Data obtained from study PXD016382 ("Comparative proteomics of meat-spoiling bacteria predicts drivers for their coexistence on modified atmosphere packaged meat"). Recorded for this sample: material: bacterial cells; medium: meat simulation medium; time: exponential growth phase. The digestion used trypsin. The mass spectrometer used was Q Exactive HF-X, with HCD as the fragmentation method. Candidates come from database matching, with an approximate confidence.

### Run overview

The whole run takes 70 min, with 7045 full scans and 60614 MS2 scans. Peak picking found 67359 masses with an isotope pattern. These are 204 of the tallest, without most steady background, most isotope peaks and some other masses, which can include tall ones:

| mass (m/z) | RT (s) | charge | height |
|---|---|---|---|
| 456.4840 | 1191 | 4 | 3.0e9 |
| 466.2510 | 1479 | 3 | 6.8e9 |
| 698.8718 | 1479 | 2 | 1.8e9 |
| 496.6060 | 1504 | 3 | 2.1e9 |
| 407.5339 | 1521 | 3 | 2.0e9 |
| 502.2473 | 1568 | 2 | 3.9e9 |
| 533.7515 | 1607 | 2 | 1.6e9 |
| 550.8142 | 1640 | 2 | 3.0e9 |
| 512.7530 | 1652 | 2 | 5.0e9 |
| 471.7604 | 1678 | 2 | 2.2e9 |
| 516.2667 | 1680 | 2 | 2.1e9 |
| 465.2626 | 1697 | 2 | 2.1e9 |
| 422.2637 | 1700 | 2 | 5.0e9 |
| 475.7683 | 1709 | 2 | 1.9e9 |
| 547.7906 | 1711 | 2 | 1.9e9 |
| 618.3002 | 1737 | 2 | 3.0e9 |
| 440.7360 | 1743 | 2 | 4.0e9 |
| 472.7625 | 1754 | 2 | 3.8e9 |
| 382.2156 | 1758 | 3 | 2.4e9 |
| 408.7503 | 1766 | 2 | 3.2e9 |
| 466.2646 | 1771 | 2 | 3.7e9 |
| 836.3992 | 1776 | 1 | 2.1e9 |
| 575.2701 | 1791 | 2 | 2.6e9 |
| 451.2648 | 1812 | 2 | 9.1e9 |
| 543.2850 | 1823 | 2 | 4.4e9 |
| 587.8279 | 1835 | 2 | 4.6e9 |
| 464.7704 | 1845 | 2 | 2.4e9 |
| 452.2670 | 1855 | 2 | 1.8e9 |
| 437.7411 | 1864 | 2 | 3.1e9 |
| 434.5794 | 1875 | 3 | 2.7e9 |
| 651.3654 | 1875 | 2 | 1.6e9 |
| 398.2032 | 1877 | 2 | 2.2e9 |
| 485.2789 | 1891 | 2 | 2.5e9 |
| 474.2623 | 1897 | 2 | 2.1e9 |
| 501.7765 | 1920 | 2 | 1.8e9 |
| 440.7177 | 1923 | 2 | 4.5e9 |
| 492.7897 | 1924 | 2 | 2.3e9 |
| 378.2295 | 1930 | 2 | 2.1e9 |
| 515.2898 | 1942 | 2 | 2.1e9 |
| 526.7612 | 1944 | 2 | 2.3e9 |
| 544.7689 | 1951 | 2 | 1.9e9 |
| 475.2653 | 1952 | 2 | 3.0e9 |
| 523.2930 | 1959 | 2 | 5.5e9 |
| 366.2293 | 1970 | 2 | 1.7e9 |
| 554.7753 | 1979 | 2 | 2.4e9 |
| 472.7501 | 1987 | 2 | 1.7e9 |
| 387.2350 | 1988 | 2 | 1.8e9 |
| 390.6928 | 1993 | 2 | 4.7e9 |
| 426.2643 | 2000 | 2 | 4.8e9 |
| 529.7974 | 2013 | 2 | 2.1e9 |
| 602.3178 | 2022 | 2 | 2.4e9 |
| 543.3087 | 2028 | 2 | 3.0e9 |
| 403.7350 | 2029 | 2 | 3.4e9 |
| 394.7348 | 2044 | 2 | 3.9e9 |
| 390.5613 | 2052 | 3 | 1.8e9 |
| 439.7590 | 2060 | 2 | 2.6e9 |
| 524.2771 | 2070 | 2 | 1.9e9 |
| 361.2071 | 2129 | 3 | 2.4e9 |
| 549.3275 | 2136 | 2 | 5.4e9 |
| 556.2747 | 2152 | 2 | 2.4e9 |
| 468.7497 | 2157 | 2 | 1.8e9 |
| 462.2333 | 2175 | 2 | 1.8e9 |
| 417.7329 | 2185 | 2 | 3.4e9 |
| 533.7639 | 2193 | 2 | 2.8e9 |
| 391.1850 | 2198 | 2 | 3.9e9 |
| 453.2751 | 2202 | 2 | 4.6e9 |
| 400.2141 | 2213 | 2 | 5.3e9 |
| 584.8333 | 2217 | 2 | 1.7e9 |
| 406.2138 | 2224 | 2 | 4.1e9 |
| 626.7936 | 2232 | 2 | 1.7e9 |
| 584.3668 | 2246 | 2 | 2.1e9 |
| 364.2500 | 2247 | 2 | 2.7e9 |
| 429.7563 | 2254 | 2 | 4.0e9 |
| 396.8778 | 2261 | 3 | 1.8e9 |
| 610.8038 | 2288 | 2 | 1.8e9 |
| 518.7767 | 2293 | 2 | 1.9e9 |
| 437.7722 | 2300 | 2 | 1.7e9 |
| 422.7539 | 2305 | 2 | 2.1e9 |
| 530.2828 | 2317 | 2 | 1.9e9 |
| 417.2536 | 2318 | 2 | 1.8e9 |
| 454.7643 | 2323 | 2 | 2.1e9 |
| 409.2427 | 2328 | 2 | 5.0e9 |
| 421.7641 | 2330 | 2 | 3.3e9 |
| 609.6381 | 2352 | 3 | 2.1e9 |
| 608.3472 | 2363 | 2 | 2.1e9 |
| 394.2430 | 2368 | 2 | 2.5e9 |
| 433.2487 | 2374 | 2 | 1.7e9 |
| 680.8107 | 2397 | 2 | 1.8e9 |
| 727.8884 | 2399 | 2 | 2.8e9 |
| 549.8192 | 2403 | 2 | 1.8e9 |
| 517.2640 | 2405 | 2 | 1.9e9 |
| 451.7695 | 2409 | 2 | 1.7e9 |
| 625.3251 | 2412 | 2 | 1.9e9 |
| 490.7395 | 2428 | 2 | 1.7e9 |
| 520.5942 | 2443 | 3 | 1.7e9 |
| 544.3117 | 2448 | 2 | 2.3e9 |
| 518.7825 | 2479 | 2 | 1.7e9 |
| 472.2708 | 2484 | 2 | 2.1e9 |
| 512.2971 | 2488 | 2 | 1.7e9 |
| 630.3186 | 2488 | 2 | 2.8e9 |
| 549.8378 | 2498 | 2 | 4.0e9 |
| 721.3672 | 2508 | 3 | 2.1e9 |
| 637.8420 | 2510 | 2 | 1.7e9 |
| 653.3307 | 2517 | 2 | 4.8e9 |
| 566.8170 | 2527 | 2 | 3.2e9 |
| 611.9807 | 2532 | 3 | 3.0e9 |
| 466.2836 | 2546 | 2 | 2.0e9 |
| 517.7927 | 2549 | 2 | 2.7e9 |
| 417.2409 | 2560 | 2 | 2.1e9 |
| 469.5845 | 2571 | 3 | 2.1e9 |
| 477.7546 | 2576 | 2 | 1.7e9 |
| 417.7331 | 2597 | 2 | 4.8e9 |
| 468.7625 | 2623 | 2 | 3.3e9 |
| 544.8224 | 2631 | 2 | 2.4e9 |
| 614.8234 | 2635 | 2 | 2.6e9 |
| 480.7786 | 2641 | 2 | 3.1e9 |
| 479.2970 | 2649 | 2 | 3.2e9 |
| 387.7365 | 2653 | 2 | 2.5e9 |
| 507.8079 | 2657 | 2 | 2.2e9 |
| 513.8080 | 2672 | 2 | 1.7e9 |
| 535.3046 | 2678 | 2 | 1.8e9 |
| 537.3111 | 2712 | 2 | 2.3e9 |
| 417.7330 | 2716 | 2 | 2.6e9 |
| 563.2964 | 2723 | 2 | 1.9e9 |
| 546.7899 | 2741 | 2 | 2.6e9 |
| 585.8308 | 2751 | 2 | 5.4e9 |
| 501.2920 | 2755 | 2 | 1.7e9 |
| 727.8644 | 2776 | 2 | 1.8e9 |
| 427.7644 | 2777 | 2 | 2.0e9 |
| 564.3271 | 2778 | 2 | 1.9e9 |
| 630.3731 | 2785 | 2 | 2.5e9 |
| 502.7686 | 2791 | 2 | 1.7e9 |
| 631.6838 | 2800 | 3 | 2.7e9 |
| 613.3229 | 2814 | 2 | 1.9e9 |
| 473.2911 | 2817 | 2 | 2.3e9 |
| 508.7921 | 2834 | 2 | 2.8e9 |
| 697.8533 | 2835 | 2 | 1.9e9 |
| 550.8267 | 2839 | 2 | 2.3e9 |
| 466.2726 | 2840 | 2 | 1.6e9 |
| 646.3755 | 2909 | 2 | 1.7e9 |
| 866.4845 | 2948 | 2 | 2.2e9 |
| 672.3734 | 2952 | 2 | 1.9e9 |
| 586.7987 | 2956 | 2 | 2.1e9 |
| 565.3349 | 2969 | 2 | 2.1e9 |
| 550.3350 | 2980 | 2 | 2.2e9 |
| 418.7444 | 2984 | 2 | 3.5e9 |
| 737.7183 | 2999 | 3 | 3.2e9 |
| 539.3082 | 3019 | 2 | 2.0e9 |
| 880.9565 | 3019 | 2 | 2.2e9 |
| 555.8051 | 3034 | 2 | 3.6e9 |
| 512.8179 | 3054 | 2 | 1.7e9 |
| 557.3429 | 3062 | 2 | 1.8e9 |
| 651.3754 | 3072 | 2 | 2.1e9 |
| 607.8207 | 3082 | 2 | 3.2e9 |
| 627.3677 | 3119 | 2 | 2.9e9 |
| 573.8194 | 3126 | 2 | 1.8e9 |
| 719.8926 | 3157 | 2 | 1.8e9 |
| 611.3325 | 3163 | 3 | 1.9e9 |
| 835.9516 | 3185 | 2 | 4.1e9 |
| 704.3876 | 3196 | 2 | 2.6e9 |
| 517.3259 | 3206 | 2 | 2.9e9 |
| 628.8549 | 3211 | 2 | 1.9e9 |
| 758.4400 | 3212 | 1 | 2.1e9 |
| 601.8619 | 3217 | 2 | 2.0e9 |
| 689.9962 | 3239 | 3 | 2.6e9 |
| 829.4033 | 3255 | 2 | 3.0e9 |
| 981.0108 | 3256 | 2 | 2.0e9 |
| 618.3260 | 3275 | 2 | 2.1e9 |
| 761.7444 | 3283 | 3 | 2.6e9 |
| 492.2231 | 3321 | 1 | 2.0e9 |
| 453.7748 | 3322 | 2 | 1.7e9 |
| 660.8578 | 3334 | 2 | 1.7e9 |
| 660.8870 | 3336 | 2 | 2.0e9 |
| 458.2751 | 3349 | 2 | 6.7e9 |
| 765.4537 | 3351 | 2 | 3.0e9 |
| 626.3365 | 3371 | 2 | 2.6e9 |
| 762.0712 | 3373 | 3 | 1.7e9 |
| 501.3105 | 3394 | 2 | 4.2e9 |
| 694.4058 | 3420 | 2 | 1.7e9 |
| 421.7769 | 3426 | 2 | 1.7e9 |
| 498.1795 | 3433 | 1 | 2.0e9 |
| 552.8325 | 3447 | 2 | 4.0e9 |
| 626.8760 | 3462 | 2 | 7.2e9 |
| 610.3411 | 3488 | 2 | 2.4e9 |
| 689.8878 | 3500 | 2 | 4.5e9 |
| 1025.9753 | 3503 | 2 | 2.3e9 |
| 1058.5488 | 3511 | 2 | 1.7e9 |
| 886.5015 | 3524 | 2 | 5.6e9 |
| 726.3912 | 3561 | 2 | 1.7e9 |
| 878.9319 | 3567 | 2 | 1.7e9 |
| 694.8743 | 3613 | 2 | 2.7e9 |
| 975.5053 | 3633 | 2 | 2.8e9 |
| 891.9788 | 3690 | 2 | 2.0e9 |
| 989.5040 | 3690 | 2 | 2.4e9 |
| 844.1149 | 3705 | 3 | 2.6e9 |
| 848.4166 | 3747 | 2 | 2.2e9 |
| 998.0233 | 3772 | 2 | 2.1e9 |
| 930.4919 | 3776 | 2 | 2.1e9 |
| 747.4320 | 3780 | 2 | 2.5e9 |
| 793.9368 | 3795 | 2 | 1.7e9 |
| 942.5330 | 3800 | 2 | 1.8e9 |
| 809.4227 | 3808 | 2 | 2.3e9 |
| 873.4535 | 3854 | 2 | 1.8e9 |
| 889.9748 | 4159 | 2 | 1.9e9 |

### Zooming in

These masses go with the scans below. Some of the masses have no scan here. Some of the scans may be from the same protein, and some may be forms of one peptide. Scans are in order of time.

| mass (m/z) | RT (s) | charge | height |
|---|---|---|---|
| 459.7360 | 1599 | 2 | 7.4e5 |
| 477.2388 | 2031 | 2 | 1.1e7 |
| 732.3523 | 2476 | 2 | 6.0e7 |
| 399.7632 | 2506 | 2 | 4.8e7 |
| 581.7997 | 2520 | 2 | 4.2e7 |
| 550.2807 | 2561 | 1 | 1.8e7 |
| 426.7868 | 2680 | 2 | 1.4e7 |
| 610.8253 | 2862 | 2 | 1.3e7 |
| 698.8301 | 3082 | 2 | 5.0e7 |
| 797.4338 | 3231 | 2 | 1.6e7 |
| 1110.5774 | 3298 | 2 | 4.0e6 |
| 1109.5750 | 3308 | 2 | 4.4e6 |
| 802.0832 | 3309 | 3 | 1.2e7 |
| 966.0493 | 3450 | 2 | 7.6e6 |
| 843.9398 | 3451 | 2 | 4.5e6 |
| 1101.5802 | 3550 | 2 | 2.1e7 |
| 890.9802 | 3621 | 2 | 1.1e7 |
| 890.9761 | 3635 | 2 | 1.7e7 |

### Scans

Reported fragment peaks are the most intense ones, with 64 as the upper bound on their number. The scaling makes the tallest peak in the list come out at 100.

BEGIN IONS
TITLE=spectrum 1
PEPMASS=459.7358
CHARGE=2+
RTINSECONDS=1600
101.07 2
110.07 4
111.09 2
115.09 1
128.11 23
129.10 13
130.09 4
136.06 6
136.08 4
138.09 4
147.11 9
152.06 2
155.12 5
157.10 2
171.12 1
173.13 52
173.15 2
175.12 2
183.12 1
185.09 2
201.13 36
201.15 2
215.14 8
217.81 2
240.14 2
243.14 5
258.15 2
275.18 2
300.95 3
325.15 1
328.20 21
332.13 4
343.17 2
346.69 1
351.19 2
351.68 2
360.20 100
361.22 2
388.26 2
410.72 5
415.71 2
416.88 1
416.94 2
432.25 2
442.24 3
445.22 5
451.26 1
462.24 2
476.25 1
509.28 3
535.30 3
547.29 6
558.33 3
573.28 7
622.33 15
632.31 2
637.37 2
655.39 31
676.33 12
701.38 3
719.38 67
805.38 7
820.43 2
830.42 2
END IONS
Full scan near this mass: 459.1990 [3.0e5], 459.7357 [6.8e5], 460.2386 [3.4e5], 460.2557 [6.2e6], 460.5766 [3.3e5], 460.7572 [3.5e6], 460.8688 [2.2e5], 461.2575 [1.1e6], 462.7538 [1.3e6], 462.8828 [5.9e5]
Peptide call: IEEADVSR (0.90)
Protein: Putative pre-16S rRNA nuclease (ruvX, A0A9Q3SX50)
Explained peaks:
175.12 → y1
215.14 → a2
243.14 → b2
361.22 → y3
476.25 → y4
547.29 → y5
676.33 → y6
805.38 → y7

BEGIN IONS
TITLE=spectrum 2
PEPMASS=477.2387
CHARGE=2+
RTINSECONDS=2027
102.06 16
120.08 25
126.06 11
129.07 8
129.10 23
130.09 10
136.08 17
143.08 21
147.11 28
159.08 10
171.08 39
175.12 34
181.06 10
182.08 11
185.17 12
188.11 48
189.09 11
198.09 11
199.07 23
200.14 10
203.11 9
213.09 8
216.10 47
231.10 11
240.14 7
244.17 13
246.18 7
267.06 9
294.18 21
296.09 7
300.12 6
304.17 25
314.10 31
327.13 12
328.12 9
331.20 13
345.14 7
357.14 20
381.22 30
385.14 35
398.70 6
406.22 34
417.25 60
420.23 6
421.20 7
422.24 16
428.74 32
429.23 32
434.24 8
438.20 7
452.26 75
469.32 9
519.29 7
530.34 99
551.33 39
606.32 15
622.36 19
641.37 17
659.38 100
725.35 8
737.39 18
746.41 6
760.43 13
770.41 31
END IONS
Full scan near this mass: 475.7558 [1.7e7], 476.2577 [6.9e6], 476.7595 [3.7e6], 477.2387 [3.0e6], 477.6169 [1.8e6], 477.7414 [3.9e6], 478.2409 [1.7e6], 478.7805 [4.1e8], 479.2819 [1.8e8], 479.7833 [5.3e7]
Peptide call: ESDAVASFK (0.99)
Protein: Isopentenyl-diphosphate delta-isomerase (fni, A0ABM9UYE7)
Explained peaks:
102.06 → a1
120.08 → immonium F
129.10 → y1-18
130.09 → y1-17
147.11 → y1
189.09 → a2
199.07 → b2-18
294.18 → y2
314.10 → b3-18
381.22 → y3
385.14 → b4-18
434.24 → y4-18
452.26 → y4
551.33 → y5
622.36 → y6
737.39 → y7
Likely also present: KAGLVVGTVSSTPSK, 3+, precursor 477.62. Ions: b2 200.14, y3 331.20, b5 469.32, y5 519.29, y6 606.32

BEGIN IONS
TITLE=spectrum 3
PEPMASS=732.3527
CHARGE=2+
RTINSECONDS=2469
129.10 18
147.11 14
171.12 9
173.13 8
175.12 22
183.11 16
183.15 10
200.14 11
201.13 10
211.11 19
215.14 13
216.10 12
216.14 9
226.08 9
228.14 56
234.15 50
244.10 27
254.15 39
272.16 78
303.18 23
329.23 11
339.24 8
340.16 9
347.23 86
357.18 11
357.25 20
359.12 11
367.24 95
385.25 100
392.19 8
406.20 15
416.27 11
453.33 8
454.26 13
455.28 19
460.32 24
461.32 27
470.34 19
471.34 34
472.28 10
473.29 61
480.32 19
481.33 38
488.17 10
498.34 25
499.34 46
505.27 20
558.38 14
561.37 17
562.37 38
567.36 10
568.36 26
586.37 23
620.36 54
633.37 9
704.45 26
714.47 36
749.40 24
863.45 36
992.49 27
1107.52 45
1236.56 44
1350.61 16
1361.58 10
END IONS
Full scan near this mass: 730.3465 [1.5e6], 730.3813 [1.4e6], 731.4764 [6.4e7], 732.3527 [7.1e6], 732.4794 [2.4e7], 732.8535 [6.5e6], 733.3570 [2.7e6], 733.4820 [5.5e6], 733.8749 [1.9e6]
Peptide call: INEDENEFGLQR (0.99)
Protein: Putative pre-16S rRNA nuclease (ruvX, A0A9Q3SX50)
Explained peaks:
175.12 → y1
200.14 → a2
211.11 → b2-17
228.14 → b2
303.18 → y2
340.16 → b3-17
357.18 → b3
359.12 → internal NED
416.27 → y3
455.28 → y4-18
473.29 → y4
488.17 → internal NEDE
620.36 → y5
749.40 → y6
863.45 → y7
992.49 → y8
1107.52 → y9
1236.56 → y10
1350.61 → y11

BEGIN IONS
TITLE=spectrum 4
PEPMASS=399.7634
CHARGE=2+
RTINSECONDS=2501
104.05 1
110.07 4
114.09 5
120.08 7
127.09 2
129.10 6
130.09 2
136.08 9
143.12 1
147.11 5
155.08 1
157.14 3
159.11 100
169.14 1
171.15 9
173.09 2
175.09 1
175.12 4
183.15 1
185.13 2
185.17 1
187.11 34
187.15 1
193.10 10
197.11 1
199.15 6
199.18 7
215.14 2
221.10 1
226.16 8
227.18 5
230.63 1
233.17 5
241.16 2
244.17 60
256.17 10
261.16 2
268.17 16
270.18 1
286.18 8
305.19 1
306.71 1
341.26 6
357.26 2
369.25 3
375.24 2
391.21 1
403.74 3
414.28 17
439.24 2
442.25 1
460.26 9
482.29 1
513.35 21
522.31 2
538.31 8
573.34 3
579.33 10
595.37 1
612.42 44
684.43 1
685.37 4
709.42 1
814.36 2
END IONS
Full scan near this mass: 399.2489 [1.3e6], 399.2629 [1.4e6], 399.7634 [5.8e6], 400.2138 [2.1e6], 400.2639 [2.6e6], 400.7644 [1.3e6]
Peptide call: SVVVGLPK (0.99)
Protein: Putative pre-16S rRNA nuclease (ruvX, A0A9Q3SX50)
Explained peaks:
129.10 → y1-18
130.09 → y1-17
147.11 → y1
159.11 → a2
171.15 → internal VV-28
187.11 → b2
199.15 → internal VV
226.16 → y2-18
244.17 → y2
256.17 → internal VVG
268.17 → b3-18
270.18 → internal VGL
286.18 → b3
306.71 → y6^2
357.26 → y3
369.25 → internal VVGL
414.28 → y4
513.35 → y5
612.42 → y6

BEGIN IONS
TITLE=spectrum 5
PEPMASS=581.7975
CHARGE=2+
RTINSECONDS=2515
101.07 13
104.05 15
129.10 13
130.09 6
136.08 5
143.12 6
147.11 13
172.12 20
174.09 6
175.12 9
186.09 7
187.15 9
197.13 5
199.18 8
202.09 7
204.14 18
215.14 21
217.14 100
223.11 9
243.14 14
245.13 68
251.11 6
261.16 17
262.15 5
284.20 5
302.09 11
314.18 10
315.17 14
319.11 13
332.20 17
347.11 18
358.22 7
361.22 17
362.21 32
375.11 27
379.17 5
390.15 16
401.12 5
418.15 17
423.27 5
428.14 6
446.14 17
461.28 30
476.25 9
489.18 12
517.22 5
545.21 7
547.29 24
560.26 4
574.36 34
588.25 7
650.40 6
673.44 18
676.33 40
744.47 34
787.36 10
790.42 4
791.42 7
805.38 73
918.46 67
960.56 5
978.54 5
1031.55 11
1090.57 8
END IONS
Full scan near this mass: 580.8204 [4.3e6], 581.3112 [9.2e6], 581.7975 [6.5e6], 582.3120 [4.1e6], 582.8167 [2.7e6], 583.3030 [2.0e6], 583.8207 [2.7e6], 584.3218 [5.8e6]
Compared with scan 1, this peptide measures about 244.12 Da heavier. Recurring here: that scan's y1, y3, y4, y5, y6 and y7.
Peptide call: MLIEEADVSR (0.99)
Protein: Putative pre-16S rRNA nuclease (ruvX, A0A9Q3SX50)
Explained peaks:
104.05 → immonium M
175.12 → y1
215.14 → internal IE-28
217.14 → a2
243.14 → internal IE
245.13 → b2
262.15 → y2
358.22 → b3
361.22 → y3
476.25 → y4
547.29 → y5
676.33 → y6
787.36 → y7-18
805.38 → y7
918.46 → y8
1031.55 → y9

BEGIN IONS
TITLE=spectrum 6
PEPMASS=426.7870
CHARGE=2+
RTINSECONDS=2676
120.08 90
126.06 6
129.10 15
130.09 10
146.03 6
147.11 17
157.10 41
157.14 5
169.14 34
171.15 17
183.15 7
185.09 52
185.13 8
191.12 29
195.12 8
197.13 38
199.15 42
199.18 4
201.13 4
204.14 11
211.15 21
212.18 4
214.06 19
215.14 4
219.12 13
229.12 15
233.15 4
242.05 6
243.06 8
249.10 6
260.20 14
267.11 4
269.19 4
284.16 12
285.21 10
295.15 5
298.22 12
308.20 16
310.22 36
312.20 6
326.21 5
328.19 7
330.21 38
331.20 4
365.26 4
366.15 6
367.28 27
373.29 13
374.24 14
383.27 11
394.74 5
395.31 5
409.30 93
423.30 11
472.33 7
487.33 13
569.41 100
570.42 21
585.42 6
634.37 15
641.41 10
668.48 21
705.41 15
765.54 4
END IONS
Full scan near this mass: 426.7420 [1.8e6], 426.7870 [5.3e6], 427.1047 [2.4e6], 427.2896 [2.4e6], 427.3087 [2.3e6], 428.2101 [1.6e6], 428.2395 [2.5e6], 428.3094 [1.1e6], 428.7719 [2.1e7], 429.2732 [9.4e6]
Peptide call: SPVPVIIK (0.99)
Protein: Isopentenyl-diphosphate delta-isomerase (fni, A0ABM9UYE7)
Explained peaks:
129.10 → y1-18
130.09 → y1-17
147.11 → y1
157.10 → a2
185.09 → b2
260.20 → y2
284.16 → b3
285.21 → y5^2
310.22 → internal PVI
373.29 → y3
383.27 → y7^2
423.30 → internal PVII
569.41 → y5
668.48 → y6
765.54 → y7
Likely also present: FAM[Oxidation]IGLGK, 2+, precursor 426.74. Ions: y2 204.14, b2 219.12, b3 366.15, y4 374.24, y5 487.33, y6 634.37, y7 705.41

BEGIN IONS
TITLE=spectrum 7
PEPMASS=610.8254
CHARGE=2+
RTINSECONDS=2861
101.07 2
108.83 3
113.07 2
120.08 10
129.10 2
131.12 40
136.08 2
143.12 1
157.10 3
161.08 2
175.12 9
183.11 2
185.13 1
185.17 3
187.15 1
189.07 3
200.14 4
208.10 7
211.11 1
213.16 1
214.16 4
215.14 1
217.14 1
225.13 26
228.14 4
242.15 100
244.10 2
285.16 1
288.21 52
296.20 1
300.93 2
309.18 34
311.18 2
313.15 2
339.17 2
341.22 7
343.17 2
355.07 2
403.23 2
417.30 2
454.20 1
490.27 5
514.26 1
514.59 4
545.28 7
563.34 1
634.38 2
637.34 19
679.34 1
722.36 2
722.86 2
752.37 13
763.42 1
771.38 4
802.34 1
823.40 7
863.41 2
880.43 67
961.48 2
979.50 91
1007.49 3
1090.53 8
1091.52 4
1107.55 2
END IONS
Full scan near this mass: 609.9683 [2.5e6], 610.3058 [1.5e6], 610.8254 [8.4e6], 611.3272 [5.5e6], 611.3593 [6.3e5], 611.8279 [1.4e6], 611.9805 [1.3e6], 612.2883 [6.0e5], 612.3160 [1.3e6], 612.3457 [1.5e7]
Peptide call: LQVGADFSDIR (0.99)
Protein: Isopentenyl-diphosphate delta-isomerase (fni, A0ABM9UYE7)
Explained peaks:
101.07 → immonium Q
120.08 → immonium F
129.10 → internal VG-28
157.10 → internal VG
175.12 → y1
200.14 → internal QV-28
214.16 → a2
225.13 → b2-17
228.14 → internal QV
242.15 → b2
244.10 → internal GAD
285.16 → internal QVG
288.21 → y2
341.22 → b3
343.17 → internal VGAD
403.23 → y3
490.27 → y4
545.28 → y10-18^2
637.34 → y5
752.37 → y6
823.40 → y7
880.43 → y8
961.48 → y9-18
979.50 → y9
1090.53 → y10-17

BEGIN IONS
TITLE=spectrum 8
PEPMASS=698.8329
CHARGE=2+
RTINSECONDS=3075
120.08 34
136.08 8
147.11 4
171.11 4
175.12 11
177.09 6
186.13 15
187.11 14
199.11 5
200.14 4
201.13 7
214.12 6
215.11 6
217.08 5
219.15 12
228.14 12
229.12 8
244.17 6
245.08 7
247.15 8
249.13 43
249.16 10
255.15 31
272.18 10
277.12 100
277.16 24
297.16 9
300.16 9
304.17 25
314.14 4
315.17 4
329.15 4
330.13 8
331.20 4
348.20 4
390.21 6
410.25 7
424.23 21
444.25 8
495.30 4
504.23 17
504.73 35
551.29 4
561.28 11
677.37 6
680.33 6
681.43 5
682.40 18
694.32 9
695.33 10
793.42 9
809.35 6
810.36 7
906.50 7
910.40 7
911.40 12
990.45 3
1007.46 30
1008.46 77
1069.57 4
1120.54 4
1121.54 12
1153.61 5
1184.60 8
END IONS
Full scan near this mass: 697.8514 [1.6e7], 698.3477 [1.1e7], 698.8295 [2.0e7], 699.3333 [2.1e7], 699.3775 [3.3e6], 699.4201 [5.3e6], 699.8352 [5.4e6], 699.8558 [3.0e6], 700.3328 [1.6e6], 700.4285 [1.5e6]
Peptide call: FELPTDFQDER (0.99)
Protein: Putative pre-16S rRNA nuclease (ruvX, A0A9Q3SX50)
Explained peaks:
120.08 → immonium F
175.12 → y1
249.13 → a2
277.12 → b2
304.17 → y2
314.14 → internal PTD
390.21 → b3
504.23 → y8^2
694.32 → y5
809.35 → y6
910.40 → y7
1007.46 → y8
1120.54 → y9

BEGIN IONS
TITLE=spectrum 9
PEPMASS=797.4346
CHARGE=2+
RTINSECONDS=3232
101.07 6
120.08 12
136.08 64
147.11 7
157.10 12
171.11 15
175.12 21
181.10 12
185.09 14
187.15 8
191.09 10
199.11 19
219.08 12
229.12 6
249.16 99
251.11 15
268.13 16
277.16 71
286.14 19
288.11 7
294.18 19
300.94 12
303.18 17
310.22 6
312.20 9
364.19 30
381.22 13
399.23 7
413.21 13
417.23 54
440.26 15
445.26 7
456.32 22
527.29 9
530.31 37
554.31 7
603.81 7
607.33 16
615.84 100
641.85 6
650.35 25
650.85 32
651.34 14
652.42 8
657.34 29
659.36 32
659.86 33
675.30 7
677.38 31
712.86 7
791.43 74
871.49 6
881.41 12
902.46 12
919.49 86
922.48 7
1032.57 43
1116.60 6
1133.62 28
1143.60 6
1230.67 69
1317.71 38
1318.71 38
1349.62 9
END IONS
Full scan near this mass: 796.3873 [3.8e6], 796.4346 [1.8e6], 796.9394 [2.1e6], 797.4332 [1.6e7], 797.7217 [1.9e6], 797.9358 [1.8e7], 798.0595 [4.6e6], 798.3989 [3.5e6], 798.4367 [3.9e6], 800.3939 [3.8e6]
Peptide call: LYSPTLQNFINQR (0.99)
Protein: Isopentenyl-diphosphate delta-isomerase (fni, A0ABM9UYE7)
Explained peaks:
101.07 → immonium Q
120.08 → immonium F
136.08 → immonium Y
157.10 → internal SP-28
171.11 → internal PT-28
175.12 → y1
181.10 → internal PT-18
185.09 → internal SP
199.11 → internal PT
249.16 → a2
251.11 → internal YS
268.13 → internal SPT-18
277.16 → b2
286.14 → internal SPT
294.18 → internal PTL-18
303.18 → y2
312.20 → internal PTL
364.19 → b3
399.23 → internal SPTL
417.23 → y3
440.26 → internal PTLQ
530.31 → y4
607.33 → y10-17^2
615.84 → y10^2
650.35 → y11-18^2
650.85 → y11-17^2
659.36 → y11^2
659.86 → y11^2 13C
677.38 → y5
791.43 → y6
902.46 → y7-17
919.49 → y7
1032.57 → y8
1116.60 → y9-17
1133.62 → y9
1230.67 → y10
1317.71 → y11
1318.71 → y11 13C

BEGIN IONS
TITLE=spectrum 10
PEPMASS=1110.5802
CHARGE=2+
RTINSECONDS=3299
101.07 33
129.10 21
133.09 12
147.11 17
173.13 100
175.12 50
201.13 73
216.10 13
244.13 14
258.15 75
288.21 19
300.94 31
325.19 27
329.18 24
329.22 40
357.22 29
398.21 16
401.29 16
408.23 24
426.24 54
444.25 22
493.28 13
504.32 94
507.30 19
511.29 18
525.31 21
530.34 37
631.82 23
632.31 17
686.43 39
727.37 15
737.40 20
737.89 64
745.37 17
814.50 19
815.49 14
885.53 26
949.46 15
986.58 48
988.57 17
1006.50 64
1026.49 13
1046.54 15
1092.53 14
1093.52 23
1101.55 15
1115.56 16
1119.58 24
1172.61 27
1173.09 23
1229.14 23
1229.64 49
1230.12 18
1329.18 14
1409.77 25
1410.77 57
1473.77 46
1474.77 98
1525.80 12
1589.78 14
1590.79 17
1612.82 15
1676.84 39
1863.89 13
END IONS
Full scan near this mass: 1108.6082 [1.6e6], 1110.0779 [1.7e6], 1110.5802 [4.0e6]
Peptide call: TVGVSVSDPM[Oxidation]GWTAQGVEIIR isolated at M+2 (0.85); TVGVSVSDPMGW[Oxidation]TAQGVEIIR isolated at M+2 (0.15)
These differ only in where the modification sits.
Protein: Putative pre-16S rRNA nuclease (ruvX, A0A9Q3SX50)
Explained peaks, taking the likeliest candidate:
101.07 → immonium Q
173.13 → a2
175.12 → y1
201.13 → b2
244.13 → internal GVS
258.15 → b3
288.21 → y2
329.22 → a4
357.22 → b4
401.29 → y3
426.24 → b5-18
444.25 → b5
525.31 → b6-18
530.34 → y4
686.43 → y6
727.37 → b8-18
737.40 → y13^2
737.89 → y13^2 13C
745.37 → b8
814.50 → y7
885.53 → y8
986.58 → y9
1409.77 → y13-64
1410.77 → y13-64 13C
1473.77 → y13
1474.77 → y13 13C

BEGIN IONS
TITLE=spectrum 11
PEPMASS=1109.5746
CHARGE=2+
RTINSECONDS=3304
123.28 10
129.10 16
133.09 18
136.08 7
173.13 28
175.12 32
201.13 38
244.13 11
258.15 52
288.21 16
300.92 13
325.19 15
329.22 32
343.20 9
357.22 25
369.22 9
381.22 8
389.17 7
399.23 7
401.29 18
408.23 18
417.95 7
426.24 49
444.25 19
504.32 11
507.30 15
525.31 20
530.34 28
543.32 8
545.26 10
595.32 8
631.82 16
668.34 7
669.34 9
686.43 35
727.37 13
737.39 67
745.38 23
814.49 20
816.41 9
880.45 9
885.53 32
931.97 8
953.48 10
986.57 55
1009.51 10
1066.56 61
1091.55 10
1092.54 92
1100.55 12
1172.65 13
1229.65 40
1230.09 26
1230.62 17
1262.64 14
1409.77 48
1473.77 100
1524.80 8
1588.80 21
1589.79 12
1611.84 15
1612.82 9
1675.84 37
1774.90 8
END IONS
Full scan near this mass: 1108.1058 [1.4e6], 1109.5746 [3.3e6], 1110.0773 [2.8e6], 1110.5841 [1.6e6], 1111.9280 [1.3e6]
Peptide call: TVGVSVSDPM[Oxidation]GWTAQGVEIIR (0.99)
Protein: Putative pre-16S rRNA nuclease (ruvX, A0A9Q3SX50)
Explained peaks:
173.13 → a2
175.12 → y1
201.13 → b2
244.13 → internal GVS
258.15 → b3
288.21 → y2
329.22 → a4
343.20 → internal VGVS
357.22 → b4
389.17 → internal SVSD
399.23 → internal GVEI
401.29 → y3
426.24 → b5-18
444.25 → b5
525.31 → b6-18
530.34 → y4
543.32 → b6
686.43 → y6
727.37 → b8-18
737.39 → y13^2
745.38 → b8
814.49 → y7
885.53 → y8
986.57 → y9
1009.51 → y19^2
1172.65 → y10
1409.77 → y13-64
1473.77 → y13
1524.80 → y14-64
1588.80 → y14
1675.84 → y15
1774.90 → y16

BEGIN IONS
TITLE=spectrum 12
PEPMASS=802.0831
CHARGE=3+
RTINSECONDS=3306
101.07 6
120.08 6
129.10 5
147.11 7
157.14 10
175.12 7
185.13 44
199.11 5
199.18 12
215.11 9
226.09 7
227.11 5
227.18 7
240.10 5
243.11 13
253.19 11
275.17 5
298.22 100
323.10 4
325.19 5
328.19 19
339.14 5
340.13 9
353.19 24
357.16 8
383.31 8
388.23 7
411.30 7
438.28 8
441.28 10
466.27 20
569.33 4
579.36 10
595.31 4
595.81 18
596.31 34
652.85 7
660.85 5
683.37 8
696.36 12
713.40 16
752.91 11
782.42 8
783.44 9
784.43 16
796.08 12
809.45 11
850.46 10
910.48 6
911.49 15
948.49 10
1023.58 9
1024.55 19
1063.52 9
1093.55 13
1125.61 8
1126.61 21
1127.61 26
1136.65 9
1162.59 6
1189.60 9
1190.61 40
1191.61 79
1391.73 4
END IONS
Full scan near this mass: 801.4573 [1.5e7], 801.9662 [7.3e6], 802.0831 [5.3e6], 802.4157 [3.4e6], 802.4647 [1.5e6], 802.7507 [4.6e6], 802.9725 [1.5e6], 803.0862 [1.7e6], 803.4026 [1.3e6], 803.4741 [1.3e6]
Peptide call: QNNPEGFLIANLGADHPIDNVR (0.99)
Protein: Isopentenyl-diphosphate delta-isomerase (fni, A0ABM9UYE7)
Explained peaks:
101.07 → a1
120.08 → immonium F
175.12 → y1
226.09 → b2-17
243.11 → b2
298.22 → internal LIA
339.14 → b3-18
340.13 → b3-17
357.16 → b3
388.23 → y3
595.31 → y11-17^2
660.85 → y12^2
683.37 → y19^3
696.36 → y13^2
713.40 → y6
752.91 → y14^2
796.08 → parent-18^3
809.45 → y15^2
850.46 → y7
911.49 → y17^2
1024.55 → y19^2
1093.55 → y10
1189.60 → y11-17
1391.73 → y13

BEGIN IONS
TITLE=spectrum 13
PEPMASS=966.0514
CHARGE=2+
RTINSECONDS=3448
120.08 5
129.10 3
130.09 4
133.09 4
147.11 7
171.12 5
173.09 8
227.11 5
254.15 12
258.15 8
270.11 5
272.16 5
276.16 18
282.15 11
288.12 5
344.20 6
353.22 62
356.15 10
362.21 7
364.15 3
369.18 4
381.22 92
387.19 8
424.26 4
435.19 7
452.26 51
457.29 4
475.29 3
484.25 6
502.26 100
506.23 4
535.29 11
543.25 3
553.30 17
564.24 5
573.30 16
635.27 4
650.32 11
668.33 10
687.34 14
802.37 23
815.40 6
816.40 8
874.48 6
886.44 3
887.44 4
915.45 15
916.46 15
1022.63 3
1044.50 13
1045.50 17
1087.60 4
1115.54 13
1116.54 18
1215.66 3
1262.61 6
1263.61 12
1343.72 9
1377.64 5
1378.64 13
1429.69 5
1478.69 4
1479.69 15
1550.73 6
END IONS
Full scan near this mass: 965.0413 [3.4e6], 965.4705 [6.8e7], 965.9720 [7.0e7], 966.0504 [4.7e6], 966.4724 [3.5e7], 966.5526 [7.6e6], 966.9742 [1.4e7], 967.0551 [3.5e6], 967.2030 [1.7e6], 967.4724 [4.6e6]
Peptide call: LFTLLGAQNVASLQTAQR (0.90)
Protein: Isopentenyl-diphosphate delta-isomerase (fni, A0ABM9UYE7)
Explained peaks:
120.08 → immonium F
344.20 → b3-18
362.21 → b3
457.29 → b4-18
535.29 → y10-18^2
874.48 → y8
1087.60 → y10
1343.72 → y13

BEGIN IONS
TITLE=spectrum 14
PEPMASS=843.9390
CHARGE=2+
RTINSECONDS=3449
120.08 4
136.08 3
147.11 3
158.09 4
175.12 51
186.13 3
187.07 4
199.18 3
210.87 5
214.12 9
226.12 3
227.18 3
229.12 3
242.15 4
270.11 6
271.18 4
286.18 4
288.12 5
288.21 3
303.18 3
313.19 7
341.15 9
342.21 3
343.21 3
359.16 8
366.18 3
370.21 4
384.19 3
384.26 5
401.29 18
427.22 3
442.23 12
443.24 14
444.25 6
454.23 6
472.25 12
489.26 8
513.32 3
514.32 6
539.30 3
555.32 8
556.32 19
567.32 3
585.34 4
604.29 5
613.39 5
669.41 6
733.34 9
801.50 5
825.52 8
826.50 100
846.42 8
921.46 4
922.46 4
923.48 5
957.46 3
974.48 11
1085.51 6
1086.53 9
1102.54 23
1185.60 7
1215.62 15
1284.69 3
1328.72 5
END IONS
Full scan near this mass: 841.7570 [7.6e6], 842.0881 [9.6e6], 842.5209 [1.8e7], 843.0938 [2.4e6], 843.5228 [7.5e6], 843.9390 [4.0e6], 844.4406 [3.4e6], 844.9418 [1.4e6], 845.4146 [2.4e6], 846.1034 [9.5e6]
Peptide call: GETALIQQIEDWQR (0.99)
Protein: Isopentenyl-diphosphate delta-isomerase (fni, A0ABM9UYE7)
Explained peaks:
158.09 → y1-17
175.12 → y1
187.07 → b2
270.11 → b3-18
286.18 → internal TAL
288.12 → b3
303.18 → y2
341.15 → b4-18
359.16 → b4
370.21 → internal IQQ
444.25 → a5
454.23 → b5-18
472.25 → b5
489.26 → y3
567.32 → b6-18
604.29 → y4
733.34 → y5
846.42 → y6
957.46 → y7-17
974.48 → y7
1085.51 → y8-17
1102.54 → y8
1215.62 → y9
1328.72 → y10

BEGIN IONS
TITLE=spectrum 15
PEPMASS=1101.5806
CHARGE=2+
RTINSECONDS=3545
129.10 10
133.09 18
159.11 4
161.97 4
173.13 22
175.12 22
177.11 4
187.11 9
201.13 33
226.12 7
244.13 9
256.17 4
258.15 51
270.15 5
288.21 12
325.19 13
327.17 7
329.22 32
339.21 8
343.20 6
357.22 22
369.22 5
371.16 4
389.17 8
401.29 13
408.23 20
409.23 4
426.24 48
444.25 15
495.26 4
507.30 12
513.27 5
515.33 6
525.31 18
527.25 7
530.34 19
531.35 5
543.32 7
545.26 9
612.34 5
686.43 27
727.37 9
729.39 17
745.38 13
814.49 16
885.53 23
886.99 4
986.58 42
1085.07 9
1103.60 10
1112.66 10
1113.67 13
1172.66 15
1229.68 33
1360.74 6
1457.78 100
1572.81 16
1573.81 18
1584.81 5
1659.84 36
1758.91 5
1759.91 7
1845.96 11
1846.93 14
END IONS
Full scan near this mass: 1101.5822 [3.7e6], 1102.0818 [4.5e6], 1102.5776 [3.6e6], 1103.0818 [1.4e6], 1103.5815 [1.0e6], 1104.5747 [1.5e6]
Relative to scan 11, the neutral mass is about 15.99 Da lighter. Recurring here: scan 11's y2, y3, y4, y6, y7, y8, y9 and y10. Moved by the same mass, divided by the ion's charge: scan 11's y13 to 1457.78, y13^2 to 729.39, y14 to 1572.81, y15 to 1659.84, y16 to 1758.91.
Peptide call: TVGVSVSDPMGWTAQGVEIIR (0.99)
Protein: Putative pre-16S rRNA nuclease (ruvX, A0A9Q3SX50)
Explained peaks:
159.11 → internal VS-28
173.13 → a2
175.12 → y1
187.11 → internal VS
201.13 → b2
226.12 → internal GVS-18
244.13 → internal GVS
256.17 → internal VGV
258.15 → b3
288.21 → y2
329.22 → a4
339.21 → b4-18
343.20 → internal VGVS
357.22 → b4
389.17 → internal SVSD
401.29 → y3
426.24 → b5-18
444.25 → b5
515.33 → a6
525.31 → b6-18
530.34 → y4
543.32 → b6
612.34 → b7-18
686.43 → y6
727.37 → b8-18
729.39 → y13^2
745.38 → b8
814.49 → y7
885.53 → y8
986.58 → y9
1172.66 → y10
1229.68 → y11
1457.78 → y13
1572.81 → y14
1573.81 → y14 13C
1659.84 → y15
1758.91 → y16
1759.91 → y16 13C

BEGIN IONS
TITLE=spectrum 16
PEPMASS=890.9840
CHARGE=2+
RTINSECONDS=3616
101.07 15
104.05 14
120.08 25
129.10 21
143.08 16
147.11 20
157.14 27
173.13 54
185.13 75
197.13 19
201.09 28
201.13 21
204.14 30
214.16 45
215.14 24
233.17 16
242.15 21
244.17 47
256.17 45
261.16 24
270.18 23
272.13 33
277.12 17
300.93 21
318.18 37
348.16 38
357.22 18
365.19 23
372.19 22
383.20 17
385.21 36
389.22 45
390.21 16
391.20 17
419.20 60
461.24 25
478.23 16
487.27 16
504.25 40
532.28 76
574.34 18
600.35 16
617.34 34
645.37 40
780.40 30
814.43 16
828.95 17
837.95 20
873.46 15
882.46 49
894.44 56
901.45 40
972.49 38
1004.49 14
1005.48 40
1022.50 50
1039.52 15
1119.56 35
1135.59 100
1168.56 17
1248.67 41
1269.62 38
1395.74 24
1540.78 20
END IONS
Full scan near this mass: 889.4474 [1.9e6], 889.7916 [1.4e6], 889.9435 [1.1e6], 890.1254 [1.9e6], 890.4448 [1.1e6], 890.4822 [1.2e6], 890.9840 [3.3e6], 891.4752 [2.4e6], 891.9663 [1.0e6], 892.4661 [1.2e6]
Peptide call: IAAEFILQNYLDANGK isolated at M+1 (0.99)
Protein: Putative pre-16S rRNA nuclease (ruvX, A0A9Q3SX50)
Explained peaks:
101.07 → immonium Q
120.08 → immonium F
129.10 → y1-18
143.08 → internal AA
147.11 → y1
157.14 → a2
185.13 → b2
201.09 → internal AE
204.14 → y2
214.16 → internal LQ-28
233.17 → internal FI-28
242.15 → internal LQ
256.17 → b3
261.16 → internal FI
272.13 → internal AAE
277.12 → internal EF
318.18 → y3
348.16 → internal AEF
357.22 → a4
372.19 → y4-17
385.21 → b4
389.22 → y4
390.21 → internal EFI
391.20 → internal NYL
419.20 → internal AAEF
461.24 → internal AEFI
532.28 → b5
617.34 → y6
645.37 → b6
780.40 → y7
894.44 → y8
1004.49 → y9-18
1005.48 → y9-17
1022.50 → y9
1135.59 → y10
1248.67 → y11
1395.74 → y12

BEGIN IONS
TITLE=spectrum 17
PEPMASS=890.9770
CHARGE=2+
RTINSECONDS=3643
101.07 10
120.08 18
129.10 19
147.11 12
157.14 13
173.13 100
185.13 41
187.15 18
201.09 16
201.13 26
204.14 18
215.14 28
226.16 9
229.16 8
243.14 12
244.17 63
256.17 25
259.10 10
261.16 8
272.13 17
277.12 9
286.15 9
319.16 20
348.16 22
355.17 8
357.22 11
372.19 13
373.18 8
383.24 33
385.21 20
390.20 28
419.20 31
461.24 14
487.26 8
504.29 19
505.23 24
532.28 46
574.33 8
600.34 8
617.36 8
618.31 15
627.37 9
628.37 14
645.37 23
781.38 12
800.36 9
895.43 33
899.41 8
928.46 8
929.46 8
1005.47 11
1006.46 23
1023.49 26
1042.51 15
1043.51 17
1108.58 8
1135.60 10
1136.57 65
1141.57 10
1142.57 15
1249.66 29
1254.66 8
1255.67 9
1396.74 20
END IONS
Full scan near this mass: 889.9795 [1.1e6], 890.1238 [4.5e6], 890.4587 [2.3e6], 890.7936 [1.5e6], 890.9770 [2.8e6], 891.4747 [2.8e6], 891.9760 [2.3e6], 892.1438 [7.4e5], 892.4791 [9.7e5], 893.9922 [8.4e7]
Peptide call: IAAEFILQNYLDAN[Deamidated]GK (0.99)
Protein: Putative pre-16S rRNA nuclease (ruvX, A0A9Q3SX50)
Explained peaks:
101.07 → immonium Q
120.08 → immonium F
129.10 → y1-18
147.11 → y1
157.14 → a2
185.13 → b2
201.09 → internal AE
204.14 → y2
256.17 → b3
261.16 → internal FI
272.13 → internal AAE
277.12 → internal EF
319.16 → y3
348.16 → internal AEF
357.22 → a4
372.19 → y4-18
385.21 → b4
390.20 → y4
419.20 → internal AAEF
461.24 → internal AEFI
505.23 → y5
532.28 → b5
618.31 → y6
645.37 → b6
781.38 → y7
895.43 → y8
1005.47 → y9-18
1006.46 → y9-17
1023.49 → y9
1136.57 → y10
1249.66 → y11

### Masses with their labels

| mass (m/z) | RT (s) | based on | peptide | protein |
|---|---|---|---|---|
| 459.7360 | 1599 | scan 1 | IEEADVSR | ruvX |
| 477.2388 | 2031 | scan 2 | ESDAVASFK | fni |
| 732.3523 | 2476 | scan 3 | INEDENEFGLQR | ruvX |
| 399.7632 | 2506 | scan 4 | SVVVGLPK | ruvX |
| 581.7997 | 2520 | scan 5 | MLIEEADVSR | ruvX |
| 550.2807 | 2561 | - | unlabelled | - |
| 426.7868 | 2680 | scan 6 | SPVPVIIK | fni |
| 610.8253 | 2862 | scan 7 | LQVGADFSDIR | fni |
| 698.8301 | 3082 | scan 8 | FELPTDFQDER | ruvX |
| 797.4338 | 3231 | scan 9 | LYSPTLQNFINQR | fni |
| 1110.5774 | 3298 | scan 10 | TVGVSVSDPM[Oxidation]GWTAQGVEIIR isolated at M+2 (site uncertain) | ruvX |
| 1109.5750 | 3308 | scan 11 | TVGVSVSDPM[Oxidation]GWTAQGVEIIR | ruvX |
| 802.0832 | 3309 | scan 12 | QNNPEGFLIANLGADHPIDNVR | fni |
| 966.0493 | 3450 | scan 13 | LFTLLGAQNVASLQTAQR | fni |
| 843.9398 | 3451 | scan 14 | GETALIQQIEDWQR | fni |
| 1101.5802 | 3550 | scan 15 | TVGVSVSDPMGWTAQGVEIIR | ruvX |
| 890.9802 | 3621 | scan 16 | IAAEFILQNYLDANGK isolated at M+1 | ruvX |
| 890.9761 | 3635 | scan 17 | IAAEFILQNYLDAN[Deamidated]GK | ruvX |

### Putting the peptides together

- Scans 1, 3, 4, 5, 8, 10, 11, 15, 16 and 17: 7 peptides of Putative pre-16S rRNA nuclease (ruvX, A0A9Q3SX50). These scans cover residues 12-44, 56-63, 87-97, 106-115 and 125-140 of its 143 residues.
- Scans 2, 6, 7, 9, 12, 13 and 14: 7 peptides of Isopentenyl-diphosphate delta-isomerase (fni, A0ABM9UYE7). These scans cover residues 27-37, 107-115, 119-140, 183-190, 298-311 and 316-346 of its 351 residues.